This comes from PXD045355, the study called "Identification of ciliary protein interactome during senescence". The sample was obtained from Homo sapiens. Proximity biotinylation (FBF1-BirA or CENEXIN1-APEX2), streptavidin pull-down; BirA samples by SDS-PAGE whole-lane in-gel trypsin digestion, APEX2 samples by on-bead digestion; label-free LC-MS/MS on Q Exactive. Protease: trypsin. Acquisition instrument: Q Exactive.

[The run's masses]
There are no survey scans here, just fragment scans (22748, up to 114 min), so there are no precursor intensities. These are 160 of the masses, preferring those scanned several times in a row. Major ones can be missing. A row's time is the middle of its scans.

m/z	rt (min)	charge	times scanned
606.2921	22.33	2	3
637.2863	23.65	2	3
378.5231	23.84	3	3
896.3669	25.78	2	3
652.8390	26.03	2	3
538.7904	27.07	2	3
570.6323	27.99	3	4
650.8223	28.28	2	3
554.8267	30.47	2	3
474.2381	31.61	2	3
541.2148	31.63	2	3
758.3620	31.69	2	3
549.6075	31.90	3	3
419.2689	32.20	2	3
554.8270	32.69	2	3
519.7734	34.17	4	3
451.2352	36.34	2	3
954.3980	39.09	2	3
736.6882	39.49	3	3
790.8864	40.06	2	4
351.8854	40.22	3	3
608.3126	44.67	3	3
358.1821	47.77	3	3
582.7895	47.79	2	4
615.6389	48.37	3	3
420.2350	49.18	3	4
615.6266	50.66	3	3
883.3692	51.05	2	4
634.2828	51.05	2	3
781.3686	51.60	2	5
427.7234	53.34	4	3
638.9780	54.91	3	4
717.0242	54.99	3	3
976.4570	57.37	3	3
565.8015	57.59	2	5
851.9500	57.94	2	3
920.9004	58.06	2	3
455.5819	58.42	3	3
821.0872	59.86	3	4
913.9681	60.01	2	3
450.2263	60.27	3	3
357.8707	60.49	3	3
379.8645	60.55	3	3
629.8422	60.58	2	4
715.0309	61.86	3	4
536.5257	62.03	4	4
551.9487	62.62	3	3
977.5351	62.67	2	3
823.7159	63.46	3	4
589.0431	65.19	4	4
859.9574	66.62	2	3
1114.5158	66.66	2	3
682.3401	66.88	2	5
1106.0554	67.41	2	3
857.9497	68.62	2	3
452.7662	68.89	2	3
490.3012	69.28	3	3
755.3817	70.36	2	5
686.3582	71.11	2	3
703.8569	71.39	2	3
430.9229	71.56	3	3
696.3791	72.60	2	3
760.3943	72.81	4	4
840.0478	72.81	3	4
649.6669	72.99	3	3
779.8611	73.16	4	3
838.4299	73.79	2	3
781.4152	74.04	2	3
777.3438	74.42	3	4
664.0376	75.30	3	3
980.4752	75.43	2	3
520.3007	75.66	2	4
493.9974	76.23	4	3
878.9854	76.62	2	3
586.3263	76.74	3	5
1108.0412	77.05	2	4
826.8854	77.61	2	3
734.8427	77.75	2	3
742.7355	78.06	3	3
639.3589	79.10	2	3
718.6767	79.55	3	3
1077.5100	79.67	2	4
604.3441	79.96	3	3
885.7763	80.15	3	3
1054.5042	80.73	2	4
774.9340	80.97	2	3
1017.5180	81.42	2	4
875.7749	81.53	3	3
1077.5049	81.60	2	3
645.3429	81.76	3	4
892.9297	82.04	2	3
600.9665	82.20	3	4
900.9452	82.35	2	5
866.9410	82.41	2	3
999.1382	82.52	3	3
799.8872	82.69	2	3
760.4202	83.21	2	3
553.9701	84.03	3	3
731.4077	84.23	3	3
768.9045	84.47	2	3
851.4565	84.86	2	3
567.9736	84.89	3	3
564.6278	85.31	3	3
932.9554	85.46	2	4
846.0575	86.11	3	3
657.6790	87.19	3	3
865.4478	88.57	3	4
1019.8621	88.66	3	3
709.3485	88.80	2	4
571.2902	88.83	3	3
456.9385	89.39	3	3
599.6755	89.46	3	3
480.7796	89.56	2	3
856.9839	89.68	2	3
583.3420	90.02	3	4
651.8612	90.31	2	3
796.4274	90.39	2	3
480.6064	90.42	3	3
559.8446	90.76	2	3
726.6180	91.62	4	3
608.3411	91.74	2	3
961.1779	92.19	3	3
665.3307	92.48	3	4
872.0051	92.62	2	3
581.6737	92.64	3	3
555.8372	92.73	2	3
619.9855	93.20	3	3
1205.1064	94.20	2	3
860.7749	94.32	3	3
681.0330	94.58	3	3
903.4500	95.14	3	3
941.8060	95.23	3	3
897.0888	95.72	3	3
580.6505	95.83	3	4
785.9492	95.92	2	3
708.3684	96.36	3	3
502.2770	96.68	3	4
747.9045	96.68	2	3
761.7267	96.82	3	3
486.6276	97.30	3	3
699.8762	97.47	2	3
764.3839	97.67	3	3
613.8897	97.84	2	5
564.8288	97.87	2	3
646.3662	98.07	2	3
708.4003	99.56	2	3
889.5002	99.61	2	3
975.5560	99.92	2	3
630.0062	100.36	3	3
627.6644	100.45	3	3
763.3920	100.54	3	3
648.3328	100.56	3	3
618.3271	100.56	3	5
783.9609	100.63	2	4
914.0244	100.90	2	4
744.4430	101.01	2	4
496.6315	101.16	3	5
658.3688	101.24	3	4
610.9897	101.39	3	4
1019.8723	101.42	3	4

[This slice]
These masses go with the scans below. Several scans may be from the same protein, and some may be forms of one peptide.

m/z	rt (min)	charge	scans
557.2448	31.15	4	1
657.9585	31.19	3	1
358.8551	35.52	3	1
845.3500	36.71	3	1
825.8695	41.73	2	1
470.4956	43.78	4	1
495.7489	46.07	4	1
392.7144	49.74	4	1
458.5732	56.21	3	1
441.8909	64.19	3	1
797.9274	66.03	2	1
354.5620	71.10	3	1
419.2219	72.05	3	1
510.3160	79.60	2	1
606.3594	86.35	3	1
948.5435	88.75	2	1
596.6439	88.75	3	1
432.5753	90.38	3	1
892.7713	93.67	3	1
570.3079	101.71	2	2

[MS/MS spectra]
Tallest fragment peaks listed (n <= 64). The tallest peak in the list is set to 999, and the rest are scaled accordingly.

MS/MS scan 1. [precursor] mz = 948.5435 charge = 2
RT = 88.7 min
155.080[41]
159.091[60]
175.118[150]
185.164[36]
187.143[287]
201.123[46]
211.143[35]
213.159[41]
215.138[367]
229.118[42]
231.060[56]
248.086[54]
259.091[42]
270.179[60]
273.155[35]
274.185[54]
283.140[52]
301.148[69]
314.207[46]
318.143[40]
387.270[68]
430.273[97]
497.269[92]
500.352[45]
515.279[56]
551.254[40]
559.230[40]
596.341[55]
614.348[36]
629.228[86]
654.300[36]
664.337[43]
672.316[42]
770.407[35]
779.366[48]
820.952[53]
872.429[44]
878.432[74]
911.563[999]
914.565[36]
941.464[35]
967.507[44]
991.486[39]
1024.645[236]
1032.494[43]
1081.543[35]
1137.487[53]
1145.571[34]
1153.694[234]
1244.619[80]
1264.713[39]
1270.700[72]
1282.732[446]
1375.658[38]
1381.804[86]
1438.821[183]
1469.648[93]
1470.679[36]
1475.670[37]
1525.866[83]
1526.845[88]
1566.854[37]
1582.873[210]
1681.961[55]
Peak labels:
ion	m/z
y1 +R	175.118
y2 +V	274.185
y3 +L	387.270
y4 +L	500.352
y8	911.563
y9 +L	1024.645
y10 +E	1153.694
y11 +E	1282.732
y12 +V	1381.804
y13 +G	1438.821
y14 +S	1525.866
y15 +G	1582.873
b2 +TL	215.138
b3 +V	314.207
b6 +GSG	515.279
b7 +V	614.348
b9 +EE	872.429
y11-18	1264.713
b6-18	497.269
b7-18	596.341
b10-18	967.507
a2	187.143
int(LV-28)	185.164
int(VE-28)	201.123
int(LP)	211.143
int(LV)	213.159
int(VE)	229.118
int(EE)	259.091
int(LVG)	270.179
int(VGSG)	301.148
Plausible peptides:
* TLVGSGVEELPSNILLVR - 0.99
Protein: E3 ubiquitin-protein ligase SH3RF1 (SH3RF1, Q7Z6J0)

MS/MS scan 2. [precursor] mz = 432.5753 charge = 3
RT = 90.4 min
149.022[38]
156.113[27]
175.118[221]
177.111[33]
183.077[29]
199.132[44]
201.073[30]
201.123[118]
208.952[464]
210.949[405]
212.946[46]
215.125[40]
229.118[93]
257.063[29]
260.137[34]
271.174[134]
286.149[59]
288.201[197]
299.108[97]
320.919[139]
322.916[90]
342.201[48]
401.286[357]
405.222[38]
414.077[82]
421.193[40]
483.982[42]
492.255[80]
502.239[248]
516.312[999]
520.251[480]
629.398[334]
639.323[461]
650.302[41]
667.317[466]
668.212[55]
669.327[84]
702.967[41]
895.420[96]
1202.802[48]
Peak labels:
ion	m/z
y1 +R	175.118
y2 +L	288.201
y3 +I	401.286
y4 +D	516.312
y5 +L	629.398
b2 +RE	286.149
b4 +FS	520.251
b5 +F	667.317
b7 +LD	895.420
y2-17	271.174
b4-18	502.239
b5-17	650.302
a3	405.222
a4	492.255
a5	639.323
int(LD-28)	201.123
int(LD)	229.118
int(LDI)	342.201
Plausible peptides:
* REFSFLDILR - 0.99
Protein: TBC1 domain family member 15 (TBC1D15, Q8TC07)

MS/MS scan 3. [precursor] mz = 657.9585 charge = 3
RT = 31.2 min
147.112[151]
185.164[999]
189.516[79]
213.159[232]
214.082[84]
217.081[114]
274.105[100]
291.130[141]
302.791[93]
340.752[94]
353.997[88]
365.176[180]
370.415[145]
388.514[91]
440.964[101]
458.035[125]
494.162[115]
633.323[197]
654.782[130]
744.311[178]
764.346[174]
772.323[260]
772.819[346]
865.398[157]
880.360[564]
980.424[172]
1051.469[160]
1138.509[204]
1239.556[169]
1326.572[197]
Peak labels:
ion	m/z
y1 +K	147.112
y5	633.323
y6 +M	764.346
y7 +T	865.398
y8 +D	980.424
y9 +A	1051.469
y10 +S	1138.509
y11 +T	1239.556
y12 +S	1326.572
y14^2 +GC[+57.0215]	772.323
y16^2 +SE	880.360
b2 +VI	213.159
y12-18^2	654.782
a2	185.164
int(SE)	217.081
int(SEG)	274.105
y14^2 iso1	772.819
Plausible peptides:
* VISEGC[+57.0215]STSADTMKDNEK - 0.99
Protein: Kinesin-like protein KIF16B (KIF16B, Q96L93)

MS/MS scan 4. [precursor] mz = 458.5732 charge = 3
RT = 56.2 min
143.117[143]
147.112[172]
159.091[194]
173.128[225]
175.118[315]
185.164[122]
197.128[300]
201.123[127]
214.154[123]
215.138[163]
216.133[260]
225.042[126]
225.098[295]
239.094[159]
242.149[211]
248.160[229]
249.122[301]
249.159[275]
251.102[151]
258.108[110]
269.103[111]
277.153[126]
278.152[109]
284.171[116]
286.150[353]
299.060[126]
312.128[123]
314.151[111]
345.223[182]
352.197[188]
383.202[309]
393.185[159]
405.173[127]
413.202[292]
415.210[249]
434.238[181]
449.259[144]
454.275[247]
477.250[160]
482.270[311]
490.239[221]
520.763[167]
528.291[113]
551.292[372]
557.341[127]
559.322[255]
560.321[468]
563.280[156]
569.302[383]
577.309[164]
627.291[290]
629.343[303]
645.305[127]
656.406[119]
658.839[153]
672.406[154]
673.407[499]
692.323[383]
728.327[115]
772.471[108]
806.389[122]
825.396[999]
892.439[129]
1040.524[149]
Peak labels:
ion	m/z
y1 +K	147.112
y2 +T	248.160
y3 +W	434.238
y4 +E	563.280
y5 +E	692.323
y7 +SL	892.439
b2 +RE	286.150
b3 +P	383.202
b4 +V	482.270
b5 +S	569.302
b5-18	551.292
a4	454.275
int(EPVS)	413.202
imm. W	159.091
Plausible peptides:
* REPVSLEEWTK - 0.99
Protein: TBC1 domain family member 15 (TBC1D15, Q8TC07)

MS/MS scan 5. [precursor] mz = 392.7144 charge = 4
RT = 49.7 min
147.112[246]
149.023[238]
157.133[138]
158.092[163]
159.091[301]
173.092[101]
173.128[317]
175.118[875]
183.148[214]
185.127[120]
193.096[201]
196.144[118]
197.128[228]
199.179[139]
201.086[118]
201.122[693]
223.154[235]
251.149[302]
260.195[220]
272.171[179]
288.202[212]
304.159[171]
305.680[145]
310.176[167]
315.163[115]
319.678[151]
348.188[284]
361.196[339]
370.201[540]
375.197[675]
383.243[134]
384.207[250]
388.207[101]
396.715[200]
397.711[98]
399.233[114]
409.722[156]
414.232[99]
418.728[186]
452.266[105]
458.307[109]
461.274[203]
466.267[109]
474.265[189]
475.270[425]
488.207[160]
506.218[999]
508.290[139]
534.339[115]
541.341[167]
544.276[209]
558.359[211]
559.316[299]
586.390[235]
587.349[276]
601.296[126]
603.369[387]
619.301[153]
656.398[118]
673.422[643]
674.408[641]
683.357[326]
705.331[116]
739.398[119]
Peak labels:
ion	m/z
y1 +R	175.118
y2 +E	304.159
y4 +DS	506.218
y5 +L	619.301
b2 +HL	251.149
b3 +H	388.207
b5^2 +IH	319.678
b6 +T	739.398
b6^2	370.201
b7^2 +P	418.728
b8^2 +L	475.270
y1-17	158.092
y4-18	488.207
y5-18	601.296
b6-18^2	361.196
b7-18^2	409.722
b8-18^2	466.267
a2	223.154
Plausible peptides:
* HLHIHTPLLDSER - 0.99
Protein: Receptor-interacting serine/threonine-protein kinase 2 (RIPK2, O43353)

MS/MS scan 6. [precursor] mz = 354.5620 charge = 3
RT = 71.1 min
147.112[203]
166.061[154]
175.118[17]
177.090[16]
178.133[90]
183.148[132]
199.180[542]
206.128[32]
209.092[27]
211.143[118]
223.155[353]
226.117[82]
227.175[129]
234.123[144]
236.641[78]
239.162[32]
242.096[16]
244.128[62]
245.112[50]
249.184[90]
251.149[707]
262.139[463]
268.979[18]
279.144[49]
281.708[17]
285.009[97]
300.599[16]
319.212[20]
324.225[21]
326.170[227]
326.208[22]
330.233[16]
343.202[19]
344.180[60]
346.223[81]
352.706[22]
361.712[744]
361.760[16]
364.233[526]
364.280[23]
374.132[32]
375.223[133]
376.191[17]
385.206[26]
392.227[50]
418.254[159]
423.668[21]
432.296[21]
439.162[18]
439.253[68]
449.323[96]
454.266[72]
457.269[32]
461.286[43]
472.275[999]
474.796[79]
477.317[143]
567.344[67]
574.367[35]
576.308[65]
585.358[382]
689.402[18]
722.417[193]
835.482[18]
Peak labels:
ion	m/z
y1 +K	147.112
y2 +D	262.139
y3 +L	375.223
y4 +P	472.275
y4^2	236.641
y5 +L	585.358
y6 +H	722.417
y6^2	361.712
y7^2 +I	418.254
y8^2 +L	474.796
b2 +LL	227.175
b4 +IH	477.317
b4^2	239.162
y2-18	244.128
y2-17	245.112
y4-18	454.266
y5-18	567.344
y6-18^2	352.706
a2	199.180
a4	449.323
int(LP-28)	183.148
int(LP)	211.143
int(IH-28)	223.155
int(IH)	251.149
int(LPL)	324.225
int(PLD)	326.170
int(LIH)	364.233
int(LPLD)	439.253
int(IHLP)	461.286
Plausible peptides:
* LLIHLPLDK - 0.99
Protein: Protein furry homolog-like (FRYL, O94915)

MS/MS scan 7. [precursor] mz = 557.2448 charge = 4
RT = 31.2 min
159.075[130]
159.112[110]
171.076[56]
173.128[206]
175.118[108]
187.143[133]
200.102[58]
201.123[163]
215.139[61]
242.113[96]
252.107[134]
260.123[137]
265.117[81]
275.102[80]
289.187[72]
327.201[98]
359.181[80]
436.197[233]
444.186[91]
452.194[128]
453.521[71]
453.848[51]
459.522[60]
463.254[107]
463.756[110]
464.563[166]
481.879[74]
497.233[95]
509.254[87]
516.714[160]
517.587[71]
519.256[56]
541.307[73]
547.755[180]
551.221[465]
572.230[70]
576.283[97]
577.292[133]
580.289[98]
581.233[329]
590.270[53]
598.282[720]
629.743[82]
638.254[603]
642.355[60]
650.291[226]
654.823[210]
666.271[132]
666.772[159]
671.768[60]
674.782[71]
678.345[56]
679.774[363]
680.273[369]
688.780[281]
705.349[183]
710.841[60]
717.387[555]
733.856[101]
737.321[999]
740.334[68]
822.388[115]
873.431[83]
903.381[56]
Peak labels:
ion	m/z
y1 +R	175.118
y3 +C[+57.0215]T	436.197
y4 +D	551.221
y5 +V	650.291
y6 +S	737.321
b2 +HN	252.107
b7	903.381
b7^2	452.194
b8^2 +E	516.714
b9^2 +E	581.233
b10^2 +N	638.254
b11^2 +T	688.780
b11^3	459.522
b9-18^2	572.230
b10-17^2	629.743
b11-18^2	679.774
b11-17^2	680.273
int(LS-28)	173.128
int(TL-28)	187.143
int(LS)	201.123
int(TL)	215.139
Plausible peptides:
* HNHRNEDEENTLSVDC[+57.0215]TR - 0.99
Protein: Cell division control protein 45 homolog (CDC45, O75419)

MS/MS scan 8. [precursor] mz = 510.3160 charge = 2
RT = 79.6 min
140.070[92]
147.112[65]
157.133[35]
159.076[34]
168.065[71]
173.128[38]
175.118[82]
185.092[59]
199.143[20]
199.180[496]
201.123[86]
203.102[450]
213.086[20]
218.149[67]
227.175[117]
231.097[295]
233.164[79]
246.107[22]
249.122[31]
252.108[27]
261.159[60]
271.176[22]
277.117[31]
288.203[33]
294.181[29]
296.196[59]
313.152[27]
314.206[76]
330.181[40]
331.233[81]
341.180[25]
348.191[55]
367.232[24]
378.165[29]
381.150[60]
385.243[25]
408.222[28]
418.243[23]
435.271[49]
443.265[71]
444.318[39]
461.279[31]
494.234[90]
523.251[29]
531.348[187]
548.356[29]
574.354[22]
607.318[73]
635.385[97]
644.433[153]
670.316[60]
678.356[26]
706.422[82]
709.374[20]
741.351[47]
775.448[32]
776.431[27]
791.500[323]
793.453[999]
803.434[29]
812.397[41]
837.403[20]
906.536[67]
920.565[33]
Peak labels:
ion	m/z
y1 +R	175.118
y2 +L	288.203
y3 +F	435.271
y4 +L	548.356
y5 +S	635.385
y6 +A	706.422
y7 +S	793.453
y8 +I	906.536
b2 +LI	227.175
b3 +S	314.206
b4 +A	385.243
y2-17	271.176
y3-17	418.243
y7-18	775.448
y7-17	776.431
b3-18	296.196
b4-18	367.232
a2	199.180
int(SA)	159.076
int(IS-28)	173.128
int(IS)	201.123
int(LF-28)	233.164
int(SAS)	246.107
int(LF)	261.159
int(SLF-18)	330.181
int(SLF)	348.191
Plausible peptides:
* LISASLFLR - 0.99
Protein: Ras GTPase-activating protein nGAP (RASAL2, Q9UJF2) (or a close relative)

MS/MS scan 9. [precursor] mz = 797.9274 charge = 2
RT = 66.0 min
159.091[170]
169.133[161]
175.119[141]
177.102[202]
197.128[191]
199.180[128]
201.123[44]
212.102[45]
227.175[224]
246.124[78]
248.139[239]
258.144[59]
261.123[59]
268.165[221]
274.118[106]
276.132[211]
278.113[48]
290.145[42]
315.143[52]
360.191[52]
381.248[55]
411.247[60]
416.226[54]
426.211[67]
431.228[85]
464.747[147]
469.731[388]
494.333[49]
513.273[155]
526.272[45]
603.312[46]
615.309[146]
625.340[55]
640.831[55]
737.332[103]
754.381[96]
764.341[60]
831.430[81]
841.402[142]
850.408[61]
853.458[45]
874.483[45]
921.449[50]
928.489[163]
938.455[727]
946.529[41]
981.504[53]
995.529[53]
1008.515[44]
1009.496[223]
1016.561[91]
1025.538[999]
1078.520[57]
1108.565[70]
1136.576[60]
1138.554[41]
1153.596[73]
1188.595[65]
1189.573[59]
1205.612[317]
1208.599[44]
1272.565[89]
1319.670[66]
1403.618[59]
Peak labels:
ion	m/z
y1 +R	175.119
y2 +D	290.145
y5 +PVE	615.309
y7 +PE	841.402
y8 +P	938.455
y8^2	469.731
y9 +A	1009.496
y10 +V	1108.565
y11 +P	1205.612
y11^2	603.312
b2 +LL	227.175
y11-17	1188.595
a2	199.180
int(PVA)	268.165
int(YPV)	360.191
int(YPVA)	431.228
Plausible peptides:
* LLYPVAPPEPVEDR - 0.99
Protein: Ras GTPase-activating protein 1 (RASA1, P20936)
Another precursor seems to contribute: QSPNSYVVIMNGSC[+57.0215]VEVDVHR, 3+, precursor 797.38. Ions: y3 411.247, y4 526.272, y5 625.340, y6 754.381

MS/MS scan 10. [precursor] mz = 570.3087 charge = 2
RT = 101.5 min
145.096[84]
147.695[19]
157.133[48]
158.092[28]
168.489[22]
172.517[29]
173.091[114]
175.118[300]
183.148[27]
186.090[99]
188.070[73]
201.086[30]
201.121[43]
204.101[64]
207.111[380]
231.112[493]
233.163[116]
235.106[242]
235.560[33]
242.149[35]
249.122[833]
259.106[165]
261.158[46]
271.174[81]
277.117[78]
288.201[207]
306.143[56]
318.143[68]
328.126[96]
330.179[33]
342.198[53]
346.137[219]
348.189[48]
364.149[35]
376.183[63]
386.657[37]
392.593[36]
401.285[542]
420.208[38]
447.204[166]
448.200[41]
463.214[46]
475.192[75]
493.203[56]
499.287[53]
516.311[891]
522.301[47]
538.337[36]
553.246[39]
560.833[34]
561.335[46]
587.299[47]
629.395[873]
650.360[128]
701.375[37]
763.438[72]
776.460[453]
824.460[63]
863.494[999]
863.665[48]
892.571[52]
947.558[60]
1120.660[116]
Compared with scan 2, the neutral mass is about 156.10 Da lighter. Shared peaks include that scan's y1, y2, y3, y4 and y5. Moved by the same mass: scan 2's b4 to 364.149 (b3 here).
Peak labels:
ion	m/z
y1 +R	175.118
y2 +L	288.201
y3 +I	401.285
y4 +D	516.311
y5 +L	629.395
y6 +F	776.460
y7 +S	863.494
b2 +EF	277.117
b3 +S	364.149
y1-17	158.092
y2-17	271.174
y4-17	499.287
b2-18	259.106
b3-18	346.137
b4-18	493.203
a2	249.122
int(FS-28)	207.111
int(FL-28)	233.163
int(FS)	235.106
int(FL)	261.158
int(SFL-18)	330.179
int(LDI)	342.198
int(SFL)	348.189
int(FLD)	376.183
int(SFLD)	463.214
Plausible peptides:
* EFSFLDILR - 0.99
Protein: TBC1 domain family member 15 (TBC1D15, Q8TC07)

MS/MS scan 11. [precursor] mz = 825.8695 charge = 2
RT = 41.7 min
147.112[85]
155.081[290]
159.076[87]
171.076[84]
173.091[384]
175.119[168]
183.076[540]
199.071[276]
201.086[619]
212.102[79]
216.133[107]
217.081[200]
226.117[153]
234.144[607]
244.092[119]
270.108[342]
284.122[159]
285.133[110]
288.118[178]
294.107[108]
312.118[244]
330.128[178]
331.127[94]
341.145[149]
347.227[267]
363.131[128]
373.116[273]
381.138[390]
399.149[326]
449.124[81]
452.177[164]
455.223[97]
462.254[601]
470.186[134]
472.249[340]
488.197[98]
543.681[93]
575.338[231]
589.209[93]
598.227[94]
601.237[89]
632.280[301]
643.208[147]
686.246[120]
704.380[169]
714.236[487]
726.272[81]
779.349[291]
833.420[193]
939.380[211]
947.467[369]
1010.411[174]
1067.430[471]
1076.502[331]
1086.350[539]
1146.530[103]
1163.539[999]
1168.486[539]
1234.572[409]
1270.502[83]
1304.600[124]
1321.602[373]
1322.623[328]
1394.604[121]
Peak labels:
ion	m/z
y1 +K	147.112
y2 +S	234.144
y3 +I	347.227
y4 +D	462.254
y5 +I	575.338
y6 +E	704.380
y7 +E	833.420
y8 +N	947.467
y9 +E	1076.502
y10 +S	1163.539
y11 +A	1234.572
y12 +S	1321.602
b2 +EA	201.086
b3 +E	330.128
b5 +SA	488.197
y2-18	216.133
b2-18	183.076
b3-18	312.118
b4-18	399.149
b5-18	470.186
a2	173.091
int(SA)	159.076
int(ES-18)	199.071
int(ES)	217.081
int(EN)	244.092
int(AES-18)	270.108
int(AES)	288.118
Plausible peptides:
* EAESASENEEIDISK - 0.99
Protein: Protein furry homolog-like (FRYL, O94915)

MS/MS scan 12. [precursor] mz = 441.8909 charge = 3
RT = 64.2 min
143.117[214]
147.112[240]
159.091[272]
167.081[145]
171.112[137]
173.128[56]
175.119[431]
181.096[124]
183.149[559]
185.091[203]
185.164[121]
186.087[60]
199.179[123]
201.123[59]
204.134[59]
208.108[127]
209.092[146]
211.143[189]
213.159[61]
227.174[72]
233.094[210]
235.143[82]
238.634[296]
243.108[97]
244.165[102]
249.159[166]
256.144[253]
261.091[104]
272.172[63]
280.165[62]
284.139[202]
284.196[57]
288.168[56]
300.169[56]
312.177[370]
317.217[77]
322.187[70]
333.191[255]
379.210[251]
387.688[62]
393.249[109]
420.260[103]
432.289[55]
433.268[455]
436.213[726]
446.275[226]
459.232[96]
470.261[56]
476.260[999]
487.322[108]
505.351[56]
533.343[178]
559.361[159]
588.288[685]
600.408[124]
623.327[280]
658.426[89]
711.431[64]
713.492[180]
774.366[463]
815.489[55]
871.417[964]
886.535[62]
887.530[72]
Peak labels:
ion	m/z
y1 +R	175.119
y2 +H	312.177
y4 +FE	588.288
y5 +W	774.366
y5^2	387.688
y6 +P	871.417
y6^2	436.213
b3 +GGQ	243.108
imm. W	159.091
Plausible peptides:
* GGQPLPWFEHR - 0.99
Protein: Gametogenetin-binding protein 2 (GGNBP2, Q9H3C7)

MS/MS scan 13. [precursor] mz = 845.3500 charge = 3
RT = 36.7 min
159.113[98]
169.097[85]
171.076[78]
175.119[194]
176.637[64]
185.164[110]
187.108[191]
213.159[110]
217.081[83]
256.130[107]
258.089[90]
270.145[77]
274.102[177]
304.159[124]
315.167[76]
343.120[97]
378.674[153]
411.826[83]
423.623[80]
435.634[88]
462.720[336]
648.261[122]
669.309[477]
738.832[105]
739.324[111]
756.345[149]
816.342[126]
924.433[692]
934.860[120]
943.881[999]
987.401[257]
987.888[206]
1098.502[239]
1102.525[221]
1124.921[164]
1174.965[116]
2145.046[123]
Peak labels:
ion	m/z
y1 +R	175.119
y2 +E	304.159
y5 +PMH	669.309
y6 +S	756.345
y6^2	378.674
y8 +PA	924.433
y8^2	462.720
y10 +SS	1098.502
y17^2	943.881
y18^2 +S	987.401
b2 +VS	187.108
y6-17	739.324
b2-18	169.097
b3-18	270.145
a2	159.113
int(DT)	217.081
int(SPA)	256.130
int(PC[+57.0215])	258.089
int(TGD)	274.102
Plausible peptides:
* VSTGDTSPC[+57.0215]GTEEDSSPASPMHER - 0.90
Protein: Uncharacterized protein KIAA0930 (KIAA0930, Q6ICG6)

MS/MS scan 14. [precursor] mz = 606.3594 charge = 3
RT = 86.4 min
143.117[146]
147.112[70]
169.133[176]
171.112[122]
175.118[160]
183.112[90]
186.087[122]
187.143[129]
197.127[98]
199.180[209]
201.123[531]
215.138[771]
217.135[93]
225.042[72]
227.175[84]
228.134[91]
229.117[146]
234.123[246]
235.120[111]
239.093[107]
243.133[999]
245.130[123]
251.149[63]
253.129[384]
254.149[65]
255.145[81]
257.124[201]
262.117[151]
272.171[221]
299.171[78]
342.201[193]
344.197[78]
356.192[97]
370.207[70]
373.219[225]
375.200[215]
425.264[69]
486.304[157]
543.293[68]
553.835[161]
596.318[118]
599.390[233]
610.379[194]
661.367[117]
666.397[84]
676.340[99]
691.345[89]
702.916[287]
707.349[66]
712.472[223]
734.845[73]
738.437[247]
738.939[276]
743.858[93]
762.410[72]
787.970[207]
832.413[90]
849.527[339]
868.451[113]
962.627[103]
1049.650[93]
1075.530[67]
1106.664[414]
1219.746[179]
Peak labels:
ion	m/z
y1 +R	175.118
y2 +P	272.171
y3 +T	373.219
y4 +L	486.304
y5 +L	599.390
y6 +L	712.472
y7 +H	849.527
y7^2	425.264
y9 +SL	1049.650
y10 +G	1106.664
y10^2	553.835
y11 +L	1219.746
y11^2	610.379
y13^2 +GQ	702.916
y14^2 +A	738.437
y15^2 +V	787.970
b2 +LE	243.133
b3 +V	342.201
y2-17	255.145
y3-17	356.192
a2	215.138
int(VA-28)	143.117
int(VA)	171.112
int(SL-18)	183.112
int(GQ)	186.087
int(LL-28)	199.180
int(SL)	201.123
int(LL)	227.175
int(VAG)	228.134
int(EV)	229.117
int(LH)	251.149
int(AGQ)	257.124
int(GQL)	299.171
int(AGQL)	370.207
y14^2 iso1	738.939
Plausible peptides:
* LEVAGQLGSLHLLLTPR - 0.99
Protein: Autophagy-related protein 2 homolog A (ATG2A, Q2TAZ0)

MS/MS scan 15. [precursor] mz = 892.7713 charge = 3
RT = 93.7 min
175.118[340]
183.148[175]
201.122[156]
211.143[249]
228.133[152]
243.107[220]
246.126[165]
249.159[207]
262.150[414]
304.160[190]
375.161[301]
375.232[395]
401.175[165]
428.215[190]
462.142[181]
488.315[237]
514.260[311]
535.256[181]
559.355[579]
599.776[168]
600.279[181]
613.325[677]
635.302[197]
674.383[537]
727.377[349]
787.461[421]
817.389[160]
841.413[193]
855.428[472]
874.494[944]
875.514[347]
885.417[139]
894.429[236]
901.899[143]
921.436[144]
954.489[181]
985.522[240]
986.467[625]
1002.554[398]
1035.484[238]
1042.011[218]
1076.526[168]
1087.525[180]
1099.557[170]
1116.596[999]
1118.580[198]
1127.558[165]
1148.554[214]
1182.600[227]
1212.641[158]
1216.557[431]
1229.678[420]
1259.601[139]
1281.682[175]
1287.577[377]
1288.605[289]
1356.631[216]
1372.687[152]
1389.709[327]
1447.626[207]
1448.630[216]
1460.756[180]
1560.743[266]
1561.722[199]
Peak labels:
ion	m/z
y1 +R	175.118
y2 +S	262.150
y3 +L	375.232
y4 +L	488.315
y5 +A	559.355
y6 +D	674.383
y7 +L	787.461
y8 +S	874.494
y9 +Q	1002.554
y10 +N	1116.596
y11 +L	1229.678
y12 +C[+57.0215]	1389.709
y13 +A	1460.756
b3 +RED	401.175
b4 +I	514.260
b5 +V	613.325
b6 +N	727.377
b7 +Q	855.428
b7^2	428.215
b8 +M	986.467
b9 +T	1087.525
b10 +E	1216.557
b11 +A	1287.577
b12 +C[+57.0215]	1447.626
b15^2 +LNQ	901.899
y9-17	985.522
y10-17	1099.557
y11-17	1212.641
y12-17	1372.687
b9-18^2	535.256
b10-18^2	599.776
b11-18^2	635.302
a11	1259.601
int(SL)	201.122
int(LN)	228.133
int(NQ)	243.107
b10-18^2 iso1	600.279
b12 iso1	1448.630
Plausible peptides:
* REDIVNQMTEAC[+57.0215]LNQSLDALLSR - 0.99
Protein: Receptor-interacting serine/threonine-protein kinase 2 (RIPK2, O43353)

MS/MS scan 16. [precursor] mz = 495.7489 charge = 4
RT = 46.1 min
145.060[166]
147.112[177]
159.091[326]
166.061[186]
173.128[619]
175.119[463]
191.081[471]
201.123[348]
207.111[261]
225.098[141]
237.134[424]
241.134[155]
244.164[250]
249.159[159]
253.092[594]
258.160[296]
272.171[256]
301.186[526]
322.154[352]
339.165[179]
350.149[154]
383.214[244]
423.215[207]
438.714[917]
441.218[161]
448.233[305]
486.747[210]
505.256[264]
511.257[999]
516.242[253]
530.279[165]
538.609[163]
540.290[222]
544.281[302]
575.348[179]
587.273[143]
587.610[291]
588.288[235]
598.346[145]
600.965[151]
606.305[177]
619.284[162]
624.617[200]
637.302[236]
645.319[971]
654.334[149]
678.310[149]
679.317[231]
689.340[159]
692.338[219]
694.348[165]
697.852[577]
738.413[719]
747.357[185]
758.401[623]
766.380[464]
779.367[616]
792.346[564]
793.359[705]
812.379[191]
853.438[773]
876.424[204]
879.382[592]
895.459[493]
Peak labels:
ion	m/z
y1 +K	147.112
y2 +P	244.164
y3 +G	301.186
y7	645.319
y8 +L	758.401
y9 +H	895.459
y9^2	448.233
y13^2	654.334
y14^2 +S	697.852
y15^2 +H	766.380
y15^3	511.257
y16^3 +V	544.281
y17^3 +W	606.305
b2 +YW	350.149
y14-17^2	689.340
a2	322.154
int(WVH)	423.215
imm. W	159.091
Plausible peptides:
* YWVHSGQQVHLGSAEGPK - 0.99
Protein: Biotin--protein ligase (HLCS, P50747)

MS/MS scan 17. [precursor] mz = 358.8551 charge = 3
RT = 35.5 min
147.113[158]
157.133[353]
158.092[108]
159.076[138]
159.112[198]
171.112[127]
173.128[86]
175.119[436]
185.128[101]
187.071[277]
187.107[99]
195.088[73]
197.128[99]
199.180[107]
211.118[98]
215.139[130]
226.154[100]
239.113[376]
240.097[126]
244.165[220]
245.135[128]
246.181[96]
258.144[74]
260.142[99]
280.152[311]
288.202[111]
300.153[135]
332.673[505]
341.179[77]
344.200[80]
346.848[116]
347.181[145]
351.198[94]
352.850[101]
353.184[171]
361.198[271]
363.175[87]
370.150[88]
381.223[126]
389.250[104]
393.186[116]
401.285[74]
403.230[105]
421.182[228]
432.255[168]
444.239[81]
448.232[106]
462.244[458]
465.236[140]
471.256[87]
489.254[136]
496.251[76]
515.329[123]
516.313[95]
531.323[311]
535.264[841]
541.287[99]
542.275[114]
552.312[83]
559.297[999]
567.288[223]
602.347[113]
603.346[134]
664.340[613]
Peak labels:
ion	m/z
y1 +R	175.119
y2 +W	361.198
y3 +T	462.244
y4 +P	559.297
y4^2	280.152
y5^2 +K	344.200
y1-17	158.092
y3-18	444.239
y4-18	541.287
y4-17	542.275
y7-17^2	465.236
b2-18	239.113
b2-17	240.097
b3-18	370.150
precursor-18^3	352.850
Plausible peptides:
* QQMKPTWR - 0.99
Protein: Xaa-Arg dipeptidase (PM20D2, Q8IYS1)

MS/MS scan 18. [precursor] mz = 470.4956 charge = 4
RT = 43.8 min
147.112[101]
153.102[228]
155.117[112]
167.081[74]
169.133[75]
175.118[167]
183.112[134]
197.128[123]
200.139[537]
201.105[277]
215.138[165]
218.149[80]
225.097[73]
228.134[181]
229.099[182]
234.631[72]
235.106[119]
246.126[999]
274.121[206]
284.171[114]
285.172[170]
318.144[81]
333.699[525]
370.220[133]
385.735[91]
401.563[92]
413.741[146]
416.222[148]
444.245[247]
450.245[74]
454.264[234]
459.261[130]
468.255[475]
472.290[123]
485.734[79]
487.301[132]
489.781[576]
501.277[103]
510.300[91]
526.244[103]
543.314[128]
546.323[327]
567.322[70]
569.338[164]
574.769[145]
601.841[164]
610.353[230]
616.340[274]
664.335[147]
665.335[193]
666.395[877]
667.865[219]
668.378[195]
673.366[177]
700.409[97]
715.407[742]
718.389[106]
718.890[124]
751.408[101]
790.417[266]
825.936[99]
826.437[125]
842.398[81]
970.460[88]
Peak labels:
ion	m/z
y1 +R	175.118
y4 +PQT	501.277
y6^2 +LR	385.735
y7^2 +H	454.264
y8^2 +A	489.781
y9^2 +I	546.323
y10^2 +Q	610.353
y11^2 +D	667.865
y12^2 +T	718.389
y14^2 +GS	790.417
y15^2 +A	825.936
b2 +PM	229.099
y10-17^2	601.841
a2	201.105
int(QIAH)	450.245
y12^2 iso1	718.890
y15^2 iso1	826.437
Plausible peptides:
* PMAGSTDQIAHLRPQTR - 0.90

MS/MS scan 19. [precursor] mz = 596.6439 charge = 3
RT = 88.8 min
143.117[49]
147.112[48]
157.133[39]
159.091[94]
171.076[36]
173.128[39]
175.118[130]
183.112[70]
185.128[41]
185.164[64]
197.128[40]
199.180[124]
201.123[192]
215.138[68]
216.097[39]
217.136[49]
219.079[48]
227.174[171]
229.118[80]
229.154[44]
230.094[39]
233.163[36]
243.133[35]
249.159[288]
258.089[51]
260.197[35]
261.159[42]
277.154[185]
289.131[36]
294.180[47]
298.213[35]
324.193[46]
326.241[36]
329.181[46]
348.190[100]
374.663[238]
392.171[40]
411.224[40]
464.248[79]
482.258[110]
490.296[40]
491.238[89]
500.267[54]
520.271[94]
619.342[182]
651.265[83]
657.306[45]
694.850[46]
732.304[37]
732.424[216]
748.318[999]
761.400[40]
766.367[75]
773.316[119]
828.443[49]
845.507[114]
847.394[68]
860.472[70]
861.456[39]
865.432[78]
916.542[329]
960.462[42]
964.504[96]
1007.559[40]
Peak labels:
ion	m/z
y1 +R	175.118
y3 +GC[+57.0215]	392.171
y4 +V	491.238
y5 +C[+57.0215]	651.265
y6 +P	748.318
y6^2	374.663
y7 +V	847.394
y8 +L	960.462
b2 +EV	229.118
b5 +LSA	500.267
b8 +LSQ	828.443
b3-18	324.193
b4-18	411.224
b5-18	482.258
a2	201.123
int(LSQ)	329.181
Plausible peptides:
* EVLSALSQLVPC[+57.0215]VGC[+57.0215]R - 0.99
Protein: Gametogenetin-binding protein 2 (GGNBP2, Q9H3C7)

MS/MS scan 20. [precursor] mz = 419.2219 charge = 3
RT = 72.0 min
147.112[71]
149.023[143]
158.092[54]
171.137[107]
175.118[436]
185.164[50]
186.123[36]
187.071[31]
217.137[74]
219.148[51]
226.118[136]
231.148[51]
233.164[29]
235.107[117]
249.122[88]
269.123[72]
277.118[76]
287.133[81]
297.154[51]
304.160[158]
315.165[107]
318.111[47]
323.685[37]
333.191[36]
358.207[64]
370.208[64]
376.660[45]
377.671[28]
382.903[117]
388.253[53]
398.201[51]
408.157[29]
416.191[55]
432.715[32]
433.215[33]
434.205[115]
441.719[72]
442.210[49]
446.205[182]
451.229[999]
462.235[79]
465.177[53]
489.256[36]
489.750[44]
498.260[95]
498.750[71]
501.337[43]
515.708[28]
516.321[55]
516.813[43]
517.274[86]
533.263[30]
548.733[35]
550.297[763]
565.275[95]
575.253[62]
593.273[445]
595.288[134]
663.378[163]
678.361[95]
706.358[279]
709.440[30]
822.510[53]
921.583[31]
Peak labels:
ion	m/z
y1 +R	175.118
y2 +E	304.160
y3 +F	451.229
y3^2	226.118
y4 +V	550.297
y5 +L	663.378
b2 +KG	186.123
b3 +E	315.165
b4 +M	446.205
b5 +F	593.273
b6 +L	706.358
y1-17	158.092
y2-17	287.133
y3-18	433.215
y3-17	434.205
b3-18	297.154
a5	565.275
a6	678.361
int(GE)	187.071
int(FE-28)	249.122
int(FE)	277.118
int(GEM)	318.111
int(EMF)	408.157
int(GEMF)	465.177
Plausible peptides:
* KGEMFLVFER - 0.99
Protein: E3 ubiquitin-protein ligase SH3RF1 (SH3RF1, Q7Z6J0)

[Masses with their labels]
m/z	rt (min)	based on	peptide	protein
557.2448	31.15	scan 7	HNHRNEDEENTLSVDC[+57.0215]TR	CDC45
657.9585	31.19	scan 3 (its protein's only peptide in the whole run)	VISEGC[+57.0215]STSADTMKDNEK	KIF16B (rests on one peptide)
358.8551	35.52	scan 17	QQMKPTWR	PM20D2
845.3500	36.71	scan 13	VSTGDTSPC[+57.0215]GTEEDSSPASPMHER	KIAA0930
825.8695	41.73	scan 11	EAESASENEEIDISK	FRYL
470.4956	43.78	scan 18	PMAGSTDQIAHLRPQTR	-
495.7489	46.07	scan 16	YWVHSGQQVHLGSAEGPK	HLCS
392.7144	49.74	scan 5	HLHIHTPLLDSER	RIPK2
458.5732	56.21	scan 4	REPVSLEEWTK	TBC1D15
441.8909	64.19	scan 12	GGQPLPWFEHR	GGNBP2
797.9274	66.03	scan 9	LLYPVAPPEPVEDR	RASA1
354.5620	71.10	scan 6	LLIHLPLDK	FRYL
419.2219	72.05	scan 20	KGEMFLVFER	SH3RF1
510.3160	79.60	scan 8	LISASLFLR	RASAL2 (or a close relative)
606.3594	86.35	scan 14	LEVAGQLGSLHLLLTPR	ATG2A
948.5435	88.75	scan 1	TLVGSGVEELPSNILLVR	SH3RF1
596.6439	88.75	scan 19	EVLSALSQLVPC[+57.0215]VGC[+57.0215]R	GGNBP2
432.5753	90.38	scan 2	REFSFLDILR	TBC1D15
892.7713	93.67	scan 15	REDIVNQMTEAC[+57.0215]LNQSLDALLSR	RIPK2
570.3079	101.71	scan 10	EFSFLDILR	TBC1D15

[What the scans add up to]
- Scans 1 and 20: 2 peptides of E3 ubiquitin-protein ligase SH3RF1 (SH3RF1, Q7Z6J0). These scans cover residues 54-71 and 468-477 of its 888 residues.
- Scans 2, 4 and 10: 3 peptides of TBC1 domain family member 15 (TBC1D15, Q8TC07). These scans cover residues 314-324 and 538-547 of its 691 residues.
- Scans 5 and 15: 2 peptides of Receptor-interacting serine/threonine-protein kinase 2 (RIPK2, O43353). These scans cover residues 48-60 and 444-466 of its 540 residues.
- Scans 6 and 11: 2 peptides of Protein furry homolog-like (FRYL, O94915). These scans cover residues 2029-2037 and 2881-2895 of its 3013 residues.
- Scans 12 and 19: 2 peptides of Gametogenetin-binding protein 2 (GGNBP2, Q9H3C7). These scans cover residues 78-93 and 591-601 of its 697 residues.